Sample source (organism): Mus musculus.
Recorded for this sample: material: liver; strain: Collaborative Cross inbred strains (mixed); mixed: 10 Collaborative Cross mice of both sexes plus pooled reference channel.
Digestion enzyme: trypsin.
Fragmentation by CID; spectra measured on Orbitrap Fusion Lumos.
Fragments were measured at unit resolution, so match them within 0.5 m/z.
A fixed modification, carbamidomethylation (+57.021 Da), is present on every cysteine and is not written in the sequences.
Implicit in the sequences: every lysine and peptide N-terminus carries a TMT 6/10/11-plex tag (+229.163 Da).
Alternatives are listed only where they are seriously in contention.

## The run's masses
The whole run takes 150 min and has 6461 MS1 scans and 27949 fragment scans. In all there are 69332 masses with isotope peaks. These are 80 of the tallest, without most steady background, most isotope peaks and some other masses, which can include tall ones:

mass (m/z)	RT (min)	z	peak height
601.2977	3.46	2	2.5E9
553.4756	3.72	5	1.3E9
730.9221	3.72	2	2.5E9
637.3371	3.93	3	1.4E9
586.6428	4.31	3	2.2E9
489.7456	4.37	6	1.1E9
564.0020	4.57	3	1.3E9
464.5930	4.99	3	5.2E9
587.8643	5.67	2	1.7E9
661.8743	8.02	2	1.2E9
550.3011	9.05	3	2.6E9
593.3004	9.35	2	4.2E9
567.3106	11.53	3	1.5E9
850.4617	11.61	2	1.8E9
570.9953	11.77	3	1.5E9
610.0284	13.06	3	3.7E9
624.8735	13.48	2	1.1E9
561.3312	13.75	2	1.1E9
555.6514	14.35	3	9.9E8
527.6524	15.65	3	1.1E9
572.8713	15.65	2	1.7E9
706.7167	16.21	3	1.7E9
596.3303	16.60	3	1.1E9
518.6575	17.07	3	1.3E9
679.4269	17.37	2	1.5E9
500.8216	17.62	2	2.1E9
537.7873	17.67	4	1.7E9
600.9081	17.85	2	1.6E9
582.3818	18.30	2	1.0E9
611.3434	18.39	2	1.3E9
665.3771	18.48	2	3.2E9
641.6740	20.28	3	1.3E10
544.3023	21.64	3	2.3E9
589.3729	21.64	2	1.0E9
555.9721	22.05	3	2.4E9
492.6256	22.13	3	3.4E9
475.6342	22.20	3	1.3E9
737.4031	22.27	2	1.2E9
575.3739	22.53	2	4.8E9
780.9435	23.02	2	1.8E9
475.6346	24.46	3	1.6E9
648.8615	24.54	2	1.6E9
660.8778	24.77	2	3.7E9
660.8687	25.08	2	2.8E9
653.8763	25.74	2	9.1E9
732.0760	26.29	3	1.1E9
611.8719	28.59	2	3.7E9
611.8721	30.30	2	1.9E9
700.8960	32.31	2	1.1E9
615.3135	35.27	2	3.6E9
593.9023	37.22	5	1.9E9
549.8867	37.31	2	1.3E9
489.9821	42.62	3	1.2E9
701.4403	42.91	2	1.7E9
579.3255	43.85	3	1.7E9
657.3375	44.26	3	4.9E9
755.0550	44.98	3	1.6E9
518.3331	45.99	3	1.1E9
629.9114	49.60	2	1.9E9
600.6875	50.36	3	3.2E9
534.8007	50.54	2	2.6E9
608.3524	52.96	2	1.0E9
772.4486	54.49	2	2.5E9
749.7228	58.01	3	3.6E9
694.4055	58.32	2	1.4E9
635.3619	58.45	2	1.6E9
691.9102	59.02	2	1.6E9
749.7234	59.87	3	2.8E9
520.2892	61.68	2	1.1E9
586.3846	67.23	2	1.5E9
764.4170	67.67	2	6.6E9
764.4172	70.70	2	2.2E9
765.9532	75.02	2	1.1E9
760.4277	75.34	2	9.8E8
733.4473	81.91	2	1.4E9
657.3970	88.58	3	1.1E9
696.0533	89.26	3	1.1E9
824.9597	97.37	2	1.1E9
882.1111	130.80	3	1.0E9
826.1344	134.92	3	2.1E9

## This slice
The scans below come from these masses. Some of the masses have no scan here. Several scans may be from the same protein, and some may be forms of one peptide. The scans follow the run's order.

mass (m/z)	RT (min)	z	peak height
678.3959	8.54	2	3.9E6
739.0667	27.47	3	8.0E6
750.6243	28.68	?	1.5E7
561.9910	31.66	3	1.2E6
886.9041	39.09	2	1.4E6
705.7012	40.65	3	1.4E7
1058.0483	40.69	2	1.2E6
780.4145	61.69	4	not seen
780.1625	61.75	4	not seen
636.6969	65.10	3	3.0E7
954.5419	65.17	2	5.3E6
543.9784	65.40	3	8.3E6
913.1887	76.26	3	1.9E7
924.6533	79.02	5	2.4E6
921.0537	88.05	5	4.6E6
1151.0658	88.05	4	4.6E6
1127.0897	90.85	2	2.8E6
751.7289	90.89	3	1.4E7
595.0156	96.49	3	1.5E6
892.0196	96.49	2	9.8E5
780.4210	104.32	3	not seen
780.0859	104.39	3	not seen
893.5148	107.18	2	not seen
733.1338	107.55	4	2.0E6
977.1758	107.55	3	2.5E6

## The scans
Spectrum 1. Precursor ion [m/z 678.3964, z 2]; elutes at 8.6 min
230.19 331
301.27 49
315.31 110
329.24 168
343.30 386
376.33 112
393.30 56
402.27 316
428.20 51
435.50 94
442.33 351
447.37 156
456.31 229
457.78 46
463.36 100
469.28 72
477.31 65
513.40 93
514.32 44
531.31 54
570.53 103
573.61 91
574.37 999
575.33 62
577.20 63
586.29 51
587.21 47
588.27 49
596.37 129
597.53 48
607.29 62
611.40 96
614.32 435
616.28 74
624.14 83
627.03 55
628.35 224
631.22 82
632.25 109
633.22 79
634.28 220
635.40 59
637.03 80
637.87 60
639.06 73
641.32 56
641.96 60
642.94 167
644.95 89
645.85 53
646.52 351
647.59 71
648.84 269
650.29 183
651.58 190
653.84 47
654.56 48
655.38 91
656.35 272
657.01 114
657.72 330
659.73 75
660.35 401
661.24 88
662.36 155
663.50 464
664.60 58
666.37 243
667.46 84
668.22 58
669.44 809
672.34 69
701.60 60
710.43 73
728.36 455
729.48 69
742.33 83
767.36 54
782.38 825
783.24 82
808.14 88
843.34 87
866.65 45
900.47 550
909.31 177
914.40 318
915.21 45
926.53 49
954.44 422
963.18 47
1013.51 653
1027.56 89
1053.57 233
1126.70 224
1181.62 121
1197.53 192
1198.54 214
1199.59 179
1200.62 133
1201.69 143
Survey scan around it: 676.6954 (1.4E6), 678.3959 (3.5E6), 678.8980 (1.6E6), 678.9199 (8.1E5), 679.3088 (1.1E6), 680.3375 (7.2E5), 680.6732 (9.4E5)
Best candidate: LLGTNPEVQR
Posterior probability: 99%
Source protein: Cytochrome P450 4V2 (Cyp4v2, Q9DBW0)
Peak assignments:
| m/z | ion |
|---|---|
| 669.44 | parent-18(2+) |
| 1013.51 | y9 |
| 900.47 | y8 |
| 728.36 | b5 |
| 614.32 | b4 |
| 954.44 | b7 |
| 343.30 | b1 |
| 402.27 | y3 |
| 1053.57 | b8 |
| 456.31 | b2 |
| 628.35 | y5 |
| 596.37 | b4-18 |
| 1181.62 | b9 |
| 315.31 | a1 |
| 513.40 | b3 |
| 843.34 | y7 |
| 742.33 | y6 |
| 710.43 | b5-18 |
| 729.48 | b5 M+1 |
| 531.31 | y4 |
| 586.29 | a4 |
| 926.53 | a7 |
| 597.53 | b4-18 M+1 |

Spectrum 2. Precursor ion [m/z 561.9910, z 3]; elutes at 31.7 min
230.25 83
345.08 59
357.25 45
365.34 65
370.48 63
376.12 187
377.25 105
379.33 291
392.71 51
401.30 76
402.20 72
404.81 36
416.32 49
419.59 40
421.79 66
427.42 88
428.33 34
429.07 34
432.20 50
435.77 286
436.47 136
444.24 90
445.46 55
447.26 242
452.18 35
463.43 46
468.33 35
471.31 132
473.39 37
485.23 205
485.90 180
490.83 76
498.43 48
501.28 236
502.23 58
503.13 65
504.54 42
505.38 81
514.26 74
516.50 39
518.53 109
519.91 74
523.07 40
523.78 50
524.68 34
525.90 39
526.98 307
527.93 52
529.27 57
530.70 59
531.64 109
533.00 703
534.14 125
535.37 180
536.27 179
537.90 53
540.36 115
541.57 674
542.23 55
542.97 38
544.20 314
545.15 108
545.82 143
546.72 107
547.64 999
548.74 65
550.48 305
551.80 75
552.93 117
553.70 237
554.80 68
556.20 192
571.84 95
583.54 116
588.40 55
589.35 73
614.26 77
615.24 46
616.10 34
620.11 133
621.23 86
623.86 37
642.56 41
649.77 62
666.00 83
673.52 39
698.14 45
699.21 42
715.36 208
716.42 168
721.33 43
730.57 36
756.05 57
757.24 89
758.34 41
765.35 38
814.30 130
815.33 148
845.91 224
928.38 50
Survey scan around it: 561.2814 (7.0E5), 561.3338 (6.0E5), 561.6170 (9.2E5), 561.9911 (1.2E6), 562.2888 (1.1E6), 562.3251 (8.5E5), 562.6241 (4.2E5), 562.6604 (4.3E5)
Best candidate: SDSTHLVTLGGVLR
Posterior probability: 99%
Source protein: Kelch-like protein 9 (Klhl9, Q6ZPT1)
Peak assignments:
| m/z | ion |
|---|---|
| 533.00 | y10(2+) |
| 526.98 | b8-18(2+) |
| 379.33 | b5(2+) |
| 435.77 | b6(2+) |
| 501.28 | y5 |
| 715.36 | y7 |
| 485.23 | b7(2+) |
| 556.20 | parent-18(3+) |
| 620.11 | b4 |
| 814.30 | y8 |
| 583.54 | y11(2+) or b9-18(2+) |
| 444.24 | y4 |
| 757.24 | b5 |
| 614.26 | y6 |
| 502.23 | y5 M+1 |
| 432.20 | b2 |
| 758.34 | b5 M+1 |

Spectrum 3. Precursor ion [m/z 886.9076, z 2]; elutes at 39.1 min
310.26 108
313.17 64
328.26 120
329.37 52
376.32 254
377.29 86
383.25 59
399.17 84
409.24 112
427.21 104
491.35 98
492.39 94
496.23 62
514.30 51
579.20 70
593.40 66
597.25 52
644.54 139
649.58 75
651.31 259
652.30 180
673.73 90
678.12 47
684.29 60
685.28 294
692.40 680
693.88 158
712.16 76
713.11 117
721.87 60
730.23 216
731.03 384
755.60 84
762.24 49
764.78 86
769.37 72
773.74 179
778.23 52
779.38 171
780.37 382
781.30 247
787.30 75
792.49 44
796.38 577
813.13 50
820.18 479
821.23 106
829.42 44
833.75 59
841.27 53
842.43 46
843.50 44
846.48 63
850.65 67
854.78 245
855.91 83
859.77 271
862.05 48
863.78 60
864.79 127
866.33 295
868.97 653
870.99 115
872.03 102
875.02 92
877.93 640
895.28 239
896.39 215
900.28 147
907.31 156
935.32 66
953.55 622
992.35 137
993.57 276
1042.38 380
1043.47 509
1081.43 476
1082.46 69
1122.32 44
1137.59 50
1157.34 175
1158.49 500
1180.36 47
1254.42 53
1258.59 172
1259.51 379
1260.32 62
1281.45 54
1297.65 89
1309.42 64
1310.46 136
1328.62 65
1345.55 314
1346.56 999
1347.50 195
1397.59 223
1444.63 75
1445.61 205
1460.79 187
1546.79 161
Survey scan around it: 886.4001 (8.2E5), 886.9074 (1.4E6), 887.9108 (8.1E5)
Best candidate: VYTVSSSPSCYMY
Posterior probability: 99%
Source protein: Vitamin K-dependent gamma-carboxylase (Ggcx, Q9QYC7)
Peak assignments:
| m/z | ion |
|---|---|
| 692.40 | b4 |
| 877.93 | parent-18(2+) |
| 953.55 | b7 |
| 820.18 | y6 |
| 1081.43 | y9 |
| 866.33 | b6 |
| 1460.79 | b11 |
| 779.38 | b5 |
| 907.31 | y7 |
| 821.23 | y6 M+1 |
| 1297.65 | b10 |
| 1444.63 | y12 |
| 1082.46 | y9 M+1 |
| 593.40 | b3 |
| 313.17 | y2 |
| 1281.45 | y11 |
| 1137.59 | b9 |
| 1180.36 | y10 |

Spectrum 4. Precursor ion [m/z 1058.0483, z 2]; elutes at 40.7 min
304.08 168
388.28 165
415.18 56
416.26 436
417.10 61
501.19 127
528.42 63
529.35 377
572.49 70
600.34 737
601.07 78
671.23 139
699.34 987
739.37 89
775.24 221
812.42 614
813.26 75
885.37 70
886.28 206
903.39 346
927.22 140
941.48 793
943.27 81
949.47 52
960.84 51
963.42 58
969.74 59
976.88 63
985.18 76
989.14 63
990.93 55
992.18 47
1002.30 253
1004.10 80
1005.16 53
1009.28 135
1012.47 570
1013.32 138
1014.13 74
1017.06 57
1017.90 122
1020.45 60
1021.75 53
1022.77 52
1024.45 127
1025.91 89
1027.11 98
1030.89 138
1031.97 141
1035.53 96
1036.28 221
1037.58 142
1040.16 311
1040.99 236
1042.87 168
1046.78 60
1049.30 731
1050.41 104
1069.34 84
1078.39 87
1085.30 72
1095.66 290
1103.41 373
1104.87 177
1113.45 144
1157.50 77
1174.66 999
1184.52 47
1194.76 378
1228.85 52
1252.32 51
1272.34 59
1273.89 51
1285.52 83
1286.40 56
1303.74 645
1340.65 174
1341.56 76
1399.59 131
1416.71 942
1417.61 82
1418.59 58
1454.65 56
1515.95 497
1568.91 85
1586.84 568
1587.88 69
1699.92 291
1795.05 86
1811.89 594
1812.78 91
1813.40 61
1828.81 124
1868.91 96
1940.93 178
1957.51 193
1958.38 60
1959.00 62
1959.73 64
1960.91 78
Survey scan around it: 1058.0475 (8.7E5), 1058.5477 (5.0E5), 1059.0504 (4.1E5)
Best candidate: GEIAVLEATVQNNQDER
Posterior probability: 99%
Source protein: Early endosome antigen 1 (Eea1, Q8BL66)
Peak assignments:
| m/z | ion |
|---|---|
| 1174.66 | y10 |
| 699.34 | b5 |
| 1416.71 | y12 |
| 941.48 | b7 |
| 600.34 | b4 |
| 1049.30 | parent-18(2+) |
| 1303.74 | y11 |
| 812.42 | b6 |
| 1811.89 | b15 |
| 1012.47 | b8 |
| 1586.84 | y14 |
| 1515.95 | y13 |
| 416.26 | b2 |
| 1194.76 | b10-18 |
| 529.35 | b3 |
| 1103.41 | y9 |
| 903.39 | y7 |
| 1699.92 | y15 |
| 1095.66 | b9-18 |
| 1002.30 | y8 |
| 775.24 | y6 |
| 886.28 | y7-17 |
| 1940.93 | b16 |
| 1340.65 | b11 |
| 304.08 | y2 |
| 388.28 | a2 |
| 1113.45 | b9 |
| 1013.32 | b8 M+1 |
| 1399.59 | y12-17 |
| 501.19 | a3 |
| 1828.81 | y16 |
| 1812.78 | b15 M+1 |
| 1568.91 | b13 |
| 1285.52 | y11-18 |
| 1417.61 | y12 M+1 |
| 1157.50 | y10-17 |
| 1341.56 | b11 M+1 |
| 813.26 | b6 M+1 |
| 572.49 | a4 |
| 885.37 | y7-18 |
| 1587.88 | y14 M+1 |
| 417.10 | b2 M+1 |
| 1286.40 | y11-18 M+1 |
| 1454.65 | b12 |

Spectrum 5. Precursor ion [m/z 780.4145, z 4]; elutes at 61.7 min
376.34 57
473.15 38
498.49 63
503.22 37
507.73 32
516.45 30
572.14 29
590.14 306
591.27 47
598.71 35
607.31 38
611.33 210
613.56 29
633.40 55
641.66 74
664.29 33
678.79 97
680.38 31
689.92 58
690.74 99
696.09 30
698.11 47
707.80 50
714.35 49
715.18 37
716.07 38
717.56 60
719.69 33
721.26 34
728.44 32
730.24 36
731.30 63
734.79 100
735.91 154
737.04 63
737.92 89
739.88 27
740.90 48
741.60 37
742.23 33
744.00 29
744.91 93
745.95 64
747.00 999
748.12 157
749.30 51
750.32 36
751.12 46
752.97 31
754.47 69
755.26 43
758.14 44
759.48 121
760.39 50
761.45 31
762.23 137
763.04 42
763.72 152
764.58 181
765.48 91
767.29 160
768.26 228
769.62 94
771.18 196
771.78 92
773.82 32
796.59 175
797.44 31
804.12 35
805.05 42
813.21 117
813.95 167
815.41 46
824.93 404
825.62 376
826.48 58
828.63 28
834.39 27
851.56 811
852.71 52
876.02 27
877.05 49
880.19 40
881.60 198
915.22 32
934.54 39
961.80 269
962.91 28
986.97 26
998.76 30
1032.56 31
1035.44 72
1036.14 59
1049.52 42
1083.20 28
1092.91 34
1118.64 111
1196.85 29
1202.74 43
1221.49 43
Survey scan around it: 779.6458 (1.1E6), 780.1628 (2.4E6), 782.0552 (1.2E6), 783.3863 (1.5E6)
Best candidate: DSASPSTSSFCLGVPVATSSHVPIQK with an M+1 precursor
Posterior probability: 99%
Source protein: Cullin-4B (Cul4b, A2A432)
Peak assignments:
| m/z | ion |
|---|---|
| 747.00 | y12(2+) |
| 824.93 | y14(2+) |
| 590.14 | b4 |
| 961.80 | y16(2+) |
| 881.60 | y15(2+) |
| 796.59 | y13(2+) |
| 763.72 | b13(2+) |
| 813.21 | b14(2+) or y5 |
| 678.79 | b11(2+) |
| 714.35 | y4 |
| 591.27 | b4 M+1 |
| 1049.52 | b9 |
| 503.22 | b3 |

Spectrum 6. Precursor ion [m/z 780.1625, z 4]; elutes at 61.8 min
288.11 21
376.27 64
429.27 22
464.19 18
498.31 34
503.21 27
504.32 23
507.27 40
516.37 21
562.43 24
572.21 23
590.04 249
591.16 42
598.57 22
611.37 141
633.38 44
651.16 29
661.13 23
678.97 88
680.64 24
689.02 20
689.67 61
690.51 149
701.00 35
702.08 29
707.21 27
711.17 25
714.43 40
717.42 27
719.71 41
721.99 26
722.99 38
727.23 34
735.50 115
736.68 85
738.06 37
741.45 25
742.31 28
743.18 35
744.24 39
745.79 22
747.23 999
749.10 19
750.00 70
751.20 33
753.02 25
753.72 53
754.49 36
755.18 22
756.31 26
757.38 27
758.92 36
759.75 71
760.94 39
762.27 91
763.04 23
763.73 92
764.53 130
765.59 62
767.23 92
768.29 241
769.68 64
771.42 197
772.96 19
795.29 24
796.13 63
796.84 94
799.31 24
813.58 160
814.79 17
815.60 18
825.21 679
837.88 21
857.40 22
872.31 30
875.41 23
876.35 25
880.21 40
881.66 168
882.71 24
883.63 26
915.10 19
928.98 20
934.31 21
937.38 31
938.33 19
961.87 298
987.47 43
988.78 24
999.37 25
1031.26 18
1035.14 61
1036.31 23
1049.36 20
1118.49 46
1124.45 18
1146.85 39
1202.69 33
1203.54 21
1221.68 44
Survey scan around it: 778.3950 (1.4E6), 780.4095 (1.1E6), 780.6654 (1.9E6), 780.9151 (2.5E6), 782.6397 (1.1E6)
Best candidate: DSASPSTSSFCLGVPVATSSHVPIQK
Posterior probability: 99%
Source protein: Cullin-4B (Cul4b, A2A432)
Peak assignments:
| m/z | ion |
|---|---|
| 747.23 | y12(2+) |
| 825.21 | y14(2+) |
| 961.87 | y16(2+) |
| 590.04 | b4 or b10-18(2+) |
| 881.66 | y15(2+) |
| 813.58 | y5 or b14(2+) |
| 690.51 | y17(3+) |
| 735.50 | b12(2+) |
| 796.84 | y13(2+) |
| 763.73 | b13(2+) |
| 678.97 | b11(2+) |
| 376.27 | y1 |
| 714.43 | y4 |
| 503.21 | b3 |
| 875.41 | b7 |
| 1049.36 | b9 |

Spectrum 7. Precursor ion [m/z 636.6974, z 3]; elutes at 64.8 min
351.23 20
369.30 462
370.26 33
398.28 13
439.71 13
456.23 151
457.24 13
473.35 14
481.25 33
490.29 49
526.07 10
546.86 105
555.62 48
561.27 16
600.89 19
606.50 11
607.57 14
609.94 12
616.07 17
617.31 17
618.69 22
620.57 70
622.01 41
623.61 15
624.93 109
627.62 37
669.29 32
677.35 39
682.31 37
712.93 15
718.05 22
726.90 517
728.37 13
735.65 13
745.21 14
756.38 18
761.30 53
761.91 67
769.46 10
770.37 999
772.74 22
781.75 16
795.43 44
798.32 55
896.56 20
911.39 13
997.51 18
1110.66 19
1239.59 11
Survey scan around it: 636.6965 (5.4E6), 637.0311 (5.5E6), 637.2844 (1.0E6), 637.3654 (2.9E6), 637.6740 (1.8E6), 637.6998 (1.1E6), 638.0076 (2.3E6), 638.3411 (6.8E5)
Best candidate: PAQGVITTLENVSPPR
Posterior probability: 99%
Source protein: Fibronectin (Fn1, P11276)
Peak assignments:
| m/z | ion |
|---|---|
| 770.37 | b13(2+) |
| 726.90 | b12(2+) |
| 369.30 | y3 |
| 456.23 | y4 |
| 546.86 | b9-18(2+) |
| 620.57 | b10(2+) |
| 798.32 | y7 |
| 761.30 | b13-18(2+) |
| 490.29 | b8-18(2+) |
| 795.43 | b6 |
| 677.35 | b11(2+) |
| 682.31 | b5 |
| 669.29 | y6 |
| 718.05 | b12-18(2+) |
| 457.24 | y4 M+1 |

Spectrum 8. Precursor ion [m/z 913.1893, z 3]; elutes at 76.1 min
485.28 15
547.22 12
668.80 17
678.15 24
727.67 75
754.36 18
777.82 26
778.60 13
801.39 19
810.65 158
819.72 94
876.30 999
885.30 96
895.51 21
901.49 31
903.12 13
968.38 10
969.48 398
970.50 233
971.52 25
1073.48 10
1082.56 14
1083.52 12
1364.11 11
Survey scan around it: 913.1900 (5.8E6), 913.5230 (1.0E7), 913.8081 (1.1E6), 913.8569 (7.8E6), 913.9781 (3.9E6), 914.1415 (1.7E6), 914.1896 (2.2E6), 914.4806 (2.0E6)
Best candidate: NGESQPLVQTAVTTIPAPTNLK
Posterior probability: 60%
Also possible: none of these (prob. 40%)
Source protein: a variant or close relative of Fibronectin (Fn1, P11276), if the peptide is right
Peak assignments:
| m/z | ion |
|---|---|
| 876.30 | b15-18(2+) |
| 969.48 | y7 |
| 970.50 | y7 M+1 |
| 885.30 | b15(2+) |
| 819.72 | b14-18(2+) |
| 777.82 | b13(2+) |
| 678.15 | b11(2+) |

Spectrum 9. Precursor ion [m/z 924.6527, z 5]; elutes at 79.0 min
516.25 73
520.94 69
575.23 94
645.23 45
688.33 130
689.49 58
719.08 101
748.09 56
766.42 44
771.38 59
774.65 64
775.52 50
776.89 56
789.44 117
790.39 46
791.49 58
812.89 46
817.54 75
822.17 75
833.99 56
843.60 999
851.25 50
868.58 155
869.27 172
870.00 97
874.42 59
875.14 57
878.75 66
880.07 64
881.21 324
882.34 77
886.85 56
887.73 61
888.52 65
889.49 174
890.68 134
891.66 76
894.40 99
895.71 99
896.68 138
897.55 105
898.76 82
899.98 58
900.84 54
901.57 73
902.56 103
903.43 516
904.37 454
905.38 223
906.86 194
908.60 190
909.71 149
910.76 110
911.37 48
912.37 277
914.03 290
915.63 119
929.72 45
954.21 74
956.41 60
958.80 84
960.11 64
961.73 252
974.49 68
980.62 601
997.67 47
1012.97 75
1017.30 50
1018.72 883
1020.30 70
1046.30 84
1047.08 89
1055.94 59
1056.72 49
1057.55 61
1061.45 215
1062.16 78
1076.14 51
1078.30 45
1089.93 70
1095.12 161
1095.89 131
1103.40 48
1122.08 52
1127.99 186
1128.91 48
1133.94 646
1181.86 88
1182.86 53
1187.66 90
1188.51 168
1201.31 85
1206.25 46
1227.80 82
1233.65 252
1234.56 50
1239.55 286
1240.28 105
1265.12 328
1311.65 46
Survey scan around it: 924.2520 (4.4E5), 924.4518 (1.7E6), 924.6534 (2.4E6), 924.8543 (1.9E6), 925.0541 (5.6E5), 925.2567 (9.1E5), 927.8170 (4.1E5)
Best candidate: TPFITNPGYDTENGIQLPGTTHQQPSVGQQM(ox)IFEEHGFR with an M+2 precursor
Posterior probability: 45%
Also possible: TPFITNPGYDTEN(deam)GIQLPGTTHQQPSVGQQM(ox)IFEEHGFR with an M+1 precursor (prob. 40%); none of these (prob. 15%)
Source protein: Fibronectin (Fn1, P11276)
Peak assignments under the best match:
| m/z | ion |
|---|---|
| 903.43 | b6 |
| 881.21 | y23(3+) |
| 1061.45 | y28(3+) |
| 889.49 | y15(2+) |
| 688.33 | b4 |
| 789.44 | b5 |
| 575.23 | b3 |
| 516.25 | y4 |
| 1057.55 | b8 |
| 689.49 | b4 M+1 |
| 790.39 | b5 M+1 |
| 645.23 | y5 |

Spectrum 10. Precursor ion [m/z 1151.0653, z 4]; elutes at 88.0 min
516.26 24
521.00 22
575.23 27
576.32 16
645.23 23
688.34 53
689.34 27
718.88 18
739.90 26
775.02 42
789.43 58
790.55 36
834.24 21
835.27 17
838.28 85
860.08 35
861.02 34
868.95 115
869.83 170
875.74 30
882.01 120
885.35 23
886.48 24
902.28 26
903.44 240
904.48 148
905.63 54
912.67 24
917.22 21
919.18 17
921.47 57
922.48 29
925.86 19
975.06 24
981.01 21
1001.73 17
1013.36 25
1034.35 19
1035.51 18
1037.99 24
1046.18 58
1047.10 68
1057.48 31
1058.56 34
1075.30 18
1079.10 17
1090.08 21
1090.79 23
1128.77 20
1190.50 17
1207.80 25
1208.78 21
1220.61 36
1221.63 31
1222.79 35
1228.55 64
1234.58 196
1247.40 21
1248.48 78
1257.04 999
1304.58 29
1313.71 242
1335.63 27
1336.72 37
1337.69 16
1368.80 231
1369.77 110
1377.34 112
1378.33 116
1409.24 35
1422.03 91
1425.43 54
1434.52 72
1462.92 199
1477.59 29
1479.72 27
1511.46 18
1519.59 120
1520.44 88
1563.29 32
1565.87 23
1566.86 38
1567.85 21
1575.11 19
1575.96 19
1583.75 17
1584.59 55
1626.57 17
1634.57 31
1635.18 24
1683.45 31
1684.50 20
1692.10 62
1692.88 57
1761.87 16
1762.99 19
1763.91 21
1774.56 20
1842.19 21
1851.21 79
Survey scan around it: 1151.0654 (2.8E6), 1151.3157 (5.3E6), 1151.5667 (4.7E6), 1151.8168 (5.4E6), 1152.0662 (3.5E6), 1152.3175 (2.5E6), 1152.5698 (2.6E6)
Best candidate: TPFITNPGYDTENGIQLPGTTHQQPSVGQQMIFEEHGFR
Posterior probability: 90%
Source protein: Fibronectin (Fn1, P11276)
Peak assignments:
| m/z | ion |
|---|---|
| 903.44 | b6 |
| 869.83 | y23-18(3+) or y23-17(3+) |
| 904.48 | b6 M+1 |
| 868.95 | b14(2+) |
| 921.47 | y7 |
| 688.34 | b4 |
| 1220.61 | b9 |
| 1221.63 | b9 M+1 |
| 1057.48 | b8 |
| 922.48 | y7 M+1 |
| 689.34 | b4 M+1 |
| 1335.63 | b10 |
| 575.23 | b3 |
| 1207.80 | y21(2+) |
| 516.26 | y4 |
| 886.48 | b6-17 |
| 645.23 | y5 |
| 1565.87 | b12 |
| 1128.77 | y19(2+) |

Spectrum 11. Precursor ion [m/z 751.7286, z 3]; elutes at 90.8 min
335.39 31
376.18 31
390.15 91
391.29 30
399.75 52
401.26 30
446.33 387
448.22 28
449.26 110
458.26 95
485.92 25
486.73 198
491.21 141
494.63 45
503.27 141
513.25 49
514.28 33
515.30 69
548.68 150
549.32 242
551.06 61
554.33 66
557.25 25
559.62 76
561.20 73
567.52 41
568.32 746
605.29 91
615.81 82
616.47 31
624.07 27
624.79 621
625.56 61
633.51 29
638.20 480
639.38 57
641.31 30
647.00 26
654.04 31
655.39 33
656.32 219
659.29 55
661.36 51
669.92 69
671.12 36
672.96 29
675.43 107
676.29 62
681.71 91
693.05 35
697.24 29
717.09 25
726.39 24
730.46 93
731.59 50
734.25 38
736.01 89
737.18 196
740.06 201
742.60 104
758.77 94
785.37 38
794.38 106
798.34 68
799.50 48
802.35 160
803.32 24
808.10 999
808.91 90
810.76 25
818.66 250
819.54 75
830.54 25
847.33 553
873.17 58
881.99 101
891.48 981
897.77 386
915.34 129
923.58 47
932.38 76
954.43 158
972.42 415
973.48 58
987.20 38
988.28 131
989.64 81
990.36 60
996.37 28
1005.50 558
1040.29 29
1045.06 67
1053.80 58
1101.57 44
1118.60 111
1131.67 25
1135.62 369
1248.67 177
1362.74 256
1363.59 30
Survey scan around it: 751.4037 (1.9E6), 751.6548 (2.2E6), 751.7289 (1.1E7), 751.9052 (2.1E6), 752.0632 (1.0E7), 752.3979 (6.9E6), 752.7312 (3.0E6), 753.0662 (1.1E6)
Best candidate: DGLTGELGYLNPGVFTQSR
Posterior probability: 99%
Source protein: Vitamin K-dependent gamma-carboxylase (Ggcx, Q9QYC7)
Peak assignments:
| m/z | ion |
|---|---|
| 808.10 | b14(2+) |
| 891.48 | y8 |
| 568.32 | b9(2+) |
| 624.79 | b10(2+) |
| 1005.50 | y9 |
| 638.20 | y5 |
| 972.42 | b8 |
| 446.33 | y8(2+) |
| 1135.62 | b9 |
| 1362.74 | b11 |
| 737.18 | y6 |
| 1248.67 | b10 |
| 802.35 | b6 |
| 954.43 | b8-18 |
| 491.21 | y4 |
| 503.27 | y9(2+) |
| 915.34 | b7 |
| 1118.60 | y10 |
| 794.38 | y7 |
| 881.99 | b15(2+) |
| 458.26 | b7(2+) |
| 758.77 | b13(2+) |
| 730.46 | b12(2+) |
| 681.71 | b11(2+) |
| 390.15 | y3 |
| 615.81 | b10-18(2+) |
| 669.92 | y12(2+) |
| 515.30 | b3 |
| 973.48 | b8 M+1 |
| 639.38 | y5 M+1 |
| 655.39 | b5-18 |
| 1363.59 | b11 M+1 |
| 641.31 | y11(2+) |
| 391.29 | y3 M+1 |
| 726.39 | y13(2+) |
| 803.32 | b6 M+1 |

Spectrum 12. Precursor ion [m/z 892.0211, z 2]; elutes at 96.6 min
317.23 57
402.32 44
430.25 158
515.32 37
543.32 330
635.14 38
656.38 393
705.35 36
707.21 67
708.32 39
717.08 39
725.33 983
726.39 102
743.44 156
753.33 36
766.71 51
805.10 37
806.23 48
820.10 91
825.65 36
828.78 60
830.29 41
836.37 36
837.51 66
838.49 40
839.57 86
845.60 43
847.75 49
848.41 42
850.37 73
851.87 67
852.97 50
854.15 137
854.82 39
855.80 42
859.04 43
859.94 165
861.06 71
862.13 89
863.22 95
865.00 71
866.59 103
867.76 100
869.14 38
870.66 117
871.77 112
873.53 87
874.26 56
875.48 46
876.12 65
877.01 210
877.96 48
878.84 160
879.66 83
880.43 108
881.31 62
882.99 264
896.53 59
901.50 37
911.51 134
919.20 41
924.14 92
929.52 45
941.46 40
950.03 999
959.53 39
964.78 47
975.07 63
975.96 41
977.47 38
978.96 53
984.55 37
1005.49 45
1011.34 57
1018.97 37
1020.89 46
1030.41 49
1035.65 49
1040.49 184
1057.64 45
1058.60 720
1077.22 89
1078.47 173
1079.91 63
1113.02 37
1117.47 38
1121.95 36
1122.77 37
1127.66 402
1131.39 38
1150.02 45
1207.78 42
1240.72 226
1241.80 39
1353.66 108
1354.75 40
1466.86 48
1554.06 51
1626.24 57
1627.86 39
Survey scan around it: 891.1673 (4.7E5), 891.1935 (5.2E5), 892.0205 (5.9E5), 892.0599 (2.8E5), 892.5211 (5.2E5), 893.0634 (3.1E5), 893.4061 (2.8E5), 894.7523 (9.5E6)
Best candidate: SLLISWEPPAVSVR
Posterior probability: 99%
Source protein: Fibronectin (Fn1, P11276)
Peak assignments:
| m/z | ion |
|---|---|
| 725.33 | y7 |
| 1058.60 | b7 |
| 1127.66 | y10 |
| 656.38 | b4 |
| 543.32 | b3 |
| 882.99 | parent-18(2+) |
| 1240.72 | y11 |
| 1040.49 | y9 |
| 430.25 | b2 |
| 743.44 | b5 |
| 911.51 | b6-18 |
| 1353.66 | y12 |
| 726.39 | y7 M+1 |
| 317.23 | b1 |
| 1466.86 | y13 |
| 929.52 | b6 |
| 402.32 | a2 |
| 1354.75 | y12 M+1 |
| 1241.80 | y11 M+1 |
| 515.32 | a3 |
| 901.50 | a6 |
| 836.37 | y8-18 |

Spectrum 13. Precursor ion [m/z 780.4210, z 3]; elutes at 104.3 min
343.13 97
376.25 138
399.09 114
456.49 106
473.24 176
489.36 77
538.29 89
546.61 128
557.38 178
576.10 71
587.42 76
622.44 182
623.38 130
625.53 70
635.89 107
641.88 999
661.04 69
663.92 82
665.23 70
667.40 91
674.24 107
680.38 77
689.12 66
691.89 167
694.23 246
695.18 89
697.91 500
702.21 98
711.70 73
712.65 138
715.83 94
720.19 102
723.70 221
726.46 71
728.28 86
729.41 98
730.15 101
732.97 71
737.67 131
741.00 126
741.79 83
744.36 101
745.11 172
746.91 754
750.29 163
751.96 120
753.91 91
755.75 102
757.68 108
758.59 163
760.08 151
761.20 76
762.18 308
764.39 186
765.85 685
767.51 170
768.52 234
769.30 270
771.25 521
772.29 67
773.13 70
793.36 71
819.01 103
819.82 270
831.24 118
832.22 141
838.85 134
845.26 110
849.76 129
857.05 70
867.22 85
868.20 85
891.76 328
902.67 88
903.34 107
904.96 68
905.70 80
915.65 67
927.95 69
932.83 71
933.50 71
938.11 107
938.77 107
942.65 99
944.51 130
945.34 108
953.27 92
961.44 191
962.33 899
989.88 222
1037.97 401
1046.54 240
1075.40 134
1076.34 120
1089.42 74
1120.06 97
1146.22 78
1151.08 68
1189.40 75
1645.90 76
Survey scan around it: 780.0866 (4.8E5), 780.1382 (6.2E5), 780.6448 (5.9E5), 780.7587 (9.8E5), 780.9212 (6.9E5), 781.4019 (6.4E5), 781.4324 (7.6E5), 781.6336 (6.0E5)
Best candidate: TQEWGLMILDEVHTIPAR with an M+1 precursor
Posterior probability: 99%
Source protein: General transcription and DNA repair factor IIH helicase/translocase subunit XPB (Ercc3, P49135)
Peak assignments:
| m/z | ion |
|---|---|
| 697.91 | y12(2+) |
| 891.76 | b13(2+) |
| 694.23 | y6 |
| 557.38 | y5 |
| 1075.40 | b7 |
| 944.51 | b6 |
| 456.49 | y4 |
| 343.13 | y3 |
| 695.18 | y6 M+1 |
| 576.10 | y10(2+) |
| 793.36 | y7 |
| 689.12 | y12-18(2+) |

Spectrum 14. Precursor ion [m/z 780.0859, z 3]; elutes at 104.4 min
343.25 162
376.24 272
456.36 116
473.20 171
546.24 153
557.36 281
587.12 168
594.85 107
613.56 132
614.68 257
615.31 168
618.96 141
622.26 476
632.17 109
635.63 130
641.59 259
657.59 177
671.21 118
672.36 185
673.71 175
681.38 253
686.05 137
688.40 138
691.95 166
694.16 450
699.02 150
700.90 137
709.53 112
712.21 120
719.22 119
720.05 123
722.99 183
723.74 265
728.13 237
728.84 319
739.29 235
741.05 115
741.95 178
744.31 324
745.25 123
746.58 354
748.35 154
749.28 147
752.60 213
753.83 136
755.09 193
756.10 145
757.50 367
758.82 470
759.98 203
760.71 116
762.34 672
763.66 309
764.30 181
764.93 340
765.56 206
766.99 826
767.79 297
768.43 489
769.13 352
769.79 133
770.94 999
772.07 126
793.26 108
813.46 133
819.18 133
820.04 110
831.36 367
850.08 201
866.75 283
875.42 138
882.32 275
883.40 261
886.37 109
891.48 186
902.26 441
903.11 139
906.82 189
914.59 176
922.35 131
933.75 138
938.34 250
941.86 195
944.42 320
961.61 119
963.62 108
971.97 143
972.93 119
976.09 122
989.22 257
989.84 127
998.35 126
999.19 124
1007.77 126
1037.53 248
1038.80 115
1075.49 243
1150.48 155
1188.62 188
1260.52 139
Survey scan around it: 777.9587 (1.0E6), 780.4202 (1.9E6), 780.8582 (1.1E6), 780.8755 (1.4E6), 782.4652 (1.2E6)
Best candidate: TQEWGLMILDEVHTIPAR
Posterior probability: 99%
Source protein: General transcription and DNA repair factor IIH helicase/translocase subunit XPB (Ercc3, P49135)
Peak assignments:
| m/z | ion |
|---|---|
| 694.16 | y6 |
| 831.36 | b5 |
| 944.42 | b6 |
| 557.36 | y5 |
| 1037.53 | y9 |
| 1075.49 | b7 |
| 941.86 | b14(2+) |
| 1188.62 | b8 |
| 891.48 | b13(2+) |
| 343.25 | y3 |
| 1150.48 | y10 |
| 922.35 | y8 |
| 456.36 | y4 |
| 793.26 | y7 |

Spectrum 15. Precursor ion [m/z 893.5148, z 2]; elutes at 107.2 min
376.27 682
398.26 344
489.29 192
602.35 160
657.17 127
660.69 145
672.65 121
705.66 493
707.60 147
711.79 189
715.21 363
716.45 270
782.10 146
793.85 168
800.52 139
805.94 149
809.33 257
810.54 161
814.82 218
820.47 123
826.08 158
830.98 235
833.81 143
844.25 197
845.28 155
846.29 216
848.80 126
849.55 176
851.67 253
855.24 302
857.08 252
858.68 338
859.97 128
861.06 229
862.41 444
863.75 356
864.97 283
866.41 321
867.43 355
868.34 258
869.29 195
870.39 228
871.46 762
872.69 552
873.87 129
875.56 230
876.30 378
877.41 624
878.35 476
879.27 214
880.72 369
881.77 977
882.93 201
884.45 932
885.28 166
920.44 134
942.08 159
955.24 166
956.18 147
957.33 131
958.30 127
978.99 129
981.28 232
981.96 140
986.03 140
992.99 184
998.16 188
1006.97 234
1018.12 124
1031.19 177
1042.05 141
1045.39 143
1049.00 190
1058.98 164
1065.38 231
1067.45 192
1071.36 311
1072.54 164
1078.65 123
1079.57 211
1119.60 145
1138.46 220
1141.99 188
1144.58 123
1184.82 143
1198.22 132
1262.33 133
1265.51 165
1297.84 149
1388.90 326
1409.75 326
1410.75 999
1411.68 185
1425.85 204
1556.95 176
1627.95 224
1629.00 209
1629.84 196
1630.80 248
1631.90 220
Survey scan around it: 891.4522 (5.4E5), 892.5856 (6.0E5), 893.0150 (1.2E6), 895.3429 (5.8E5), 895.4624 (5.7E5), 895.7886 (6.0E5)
Best candidate: unknown

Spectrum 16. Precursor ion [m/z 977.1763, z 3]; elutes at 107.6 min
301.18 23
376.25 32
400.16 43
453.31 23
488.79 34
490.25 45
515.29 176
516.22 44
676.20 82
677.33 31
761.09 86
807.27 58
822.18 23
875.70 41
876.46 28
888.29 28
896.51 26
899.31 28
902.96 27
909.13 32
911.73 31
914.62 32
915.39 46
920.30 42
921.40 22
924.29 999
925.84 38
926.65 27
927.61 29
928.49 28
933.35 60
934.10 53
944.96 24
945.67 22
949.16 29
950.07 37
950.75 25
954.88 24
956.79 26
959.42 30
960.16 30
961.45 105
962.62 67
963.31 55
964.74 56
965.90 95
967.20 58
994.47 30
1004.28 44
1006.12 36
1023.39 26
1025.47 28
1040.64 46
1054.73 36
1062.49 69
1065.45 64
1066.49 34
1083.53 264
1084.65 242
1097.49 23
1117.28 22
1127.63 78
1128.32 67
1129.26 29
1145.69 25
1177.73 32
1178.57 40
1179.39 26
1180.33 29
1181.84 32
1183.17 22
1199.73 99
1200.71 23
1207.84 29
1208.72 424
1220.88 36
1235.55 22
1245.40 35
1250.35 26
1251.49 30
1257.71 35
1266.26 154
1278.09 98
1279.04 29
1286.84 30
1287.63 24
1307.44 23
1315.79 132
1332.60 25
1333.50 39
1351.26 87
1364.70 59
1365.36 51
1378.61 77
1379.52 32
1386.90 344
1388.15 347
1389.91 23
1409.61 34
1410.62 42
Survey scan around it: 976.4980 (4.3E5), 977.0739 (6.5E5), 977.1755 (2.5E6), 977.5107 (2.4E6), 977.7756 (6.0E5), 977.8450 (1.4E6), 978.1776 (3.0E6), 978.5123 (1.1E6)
Best candidate: AVDCFTAALSVRPNDYLMWNK
Posterior probability: 99%
Source protein: Peroxisomal targeting signal 1 receptor (Pex5, O09012)
Peak assignments:
| m/z | ion |
|---|---|
| 924.29 | b15(2+) |
| 1083.53 | y6 |
| 515.29 | b3 |
| 1278.09 | b20(2+) |
| 761.09 | b12(2+) |
| 676.20 | y3 |
| 1065.45 | b8 |
| 1364.70 | b11 |
| 490.25 | y2 |
| 516.22 | b3 M+1 |
| 400.16 | b2 |
| 1178.57 | b9 |
| 1409.61 | y9 |
| 376.25 | y1 |
| 677.33 | y3 M+1 |
| 994.47 | b7 |
| 1179.39 | b9 M+1 |
| 301.18 | b1 |

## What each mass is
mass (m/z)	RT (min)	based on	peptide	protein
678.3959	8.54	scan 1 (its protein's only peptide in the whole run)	LLGTNPEVQR	Cyp4v2 (rests on one peptide)
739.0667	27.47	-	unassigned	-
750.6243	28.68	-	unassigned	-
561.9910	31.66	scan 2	SDSTHLVTLGGVLR	Klhl9
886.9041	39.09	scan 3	VYTVSSSPSCYMY	Ggcx
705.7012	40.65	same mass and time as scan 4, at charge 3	GEIAVLEATVQNNQDER	Eea1
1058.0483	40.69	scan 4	GEIAVLEATVQNNQDER	Eea1
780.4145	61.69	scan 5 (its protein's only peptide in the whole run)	DSASPSTSSFCLGVPVATSSHVPIQK with an M+1 precursor	Cul4b (rests on one peptide)
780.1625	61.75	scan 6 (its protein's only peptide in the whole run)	DSASPSTSSFCLGVPVATSSHVPIQK	Cul4b (rests on one peptide)
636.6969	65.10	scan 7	PAQGVITTLENVSPPR	Fn1
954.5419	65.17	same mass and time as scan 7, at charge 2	PAQGVITTLENVSPPR	Fn1
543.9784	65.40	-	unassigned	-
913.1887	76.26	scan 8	NGESQPLVQTAVTTIPAPTNLK (uncertain)	a variant or close relative of Fn1, if the peptide is right
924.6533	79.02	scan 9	TPFITNPGYDTENGIQLPGTTHQQPSVGQQM(ox)IFEEHGFR with an M+2 precursor (uncertain)	Fn1
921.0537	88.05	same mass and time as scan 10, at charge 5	TPFITNPGYDTENGIQLPGTTHQQPSVGQQMIFEEHGFR	Fn1
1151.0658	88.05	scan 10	TPFITNPGYDTENGIQLPGTTHQQPSVGQQMIFEEHGFR	Fn1
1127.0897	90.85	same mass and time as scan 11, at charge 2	DGLTGELGYLNPGVFTQSR	Ggcx
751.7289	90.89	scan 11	DGLTGELGYLNPGVFTQSR	Ggcx
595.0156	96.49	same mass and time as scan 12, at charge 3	SLLISWEPPAVSVR	Fn1
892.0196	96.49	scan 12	SLLISWEPPAVSVR	Fn1
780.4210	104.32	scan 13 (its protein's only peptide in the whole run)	TQEWGLMILDEVHTIPAR with an M+1 precursor	Ercc3 (rests on one peptide)
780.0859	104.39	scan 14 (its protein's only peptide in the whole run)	TQEWGLMILDEVHTIPAR	Ercc3 (rests on one peptide)
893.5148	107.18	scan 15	unassigned	-
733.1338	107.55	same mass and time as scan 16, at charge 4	AVDCFTAALSVRPNDYLMWNK	Pex5
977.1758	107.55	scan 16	AVDCFTAALSVRPNDYLMWNK	Pex5

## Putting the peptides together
- Scans 3 and 11: 2 peptides of Vitamin K-dependent gamma-carboxylase (Ggcx, Q9QYC7). These scans cover residues 417-435 and 589-601 of its 757 residues.
- Scans 7, 9, 10 and 12: 3 peptides of Fibronectin (Fn1, P11276). These scans cover residues 1553-1566, 1893-1908 and 2110-2148 of its 2477 residues. Scan 8 may belong here too.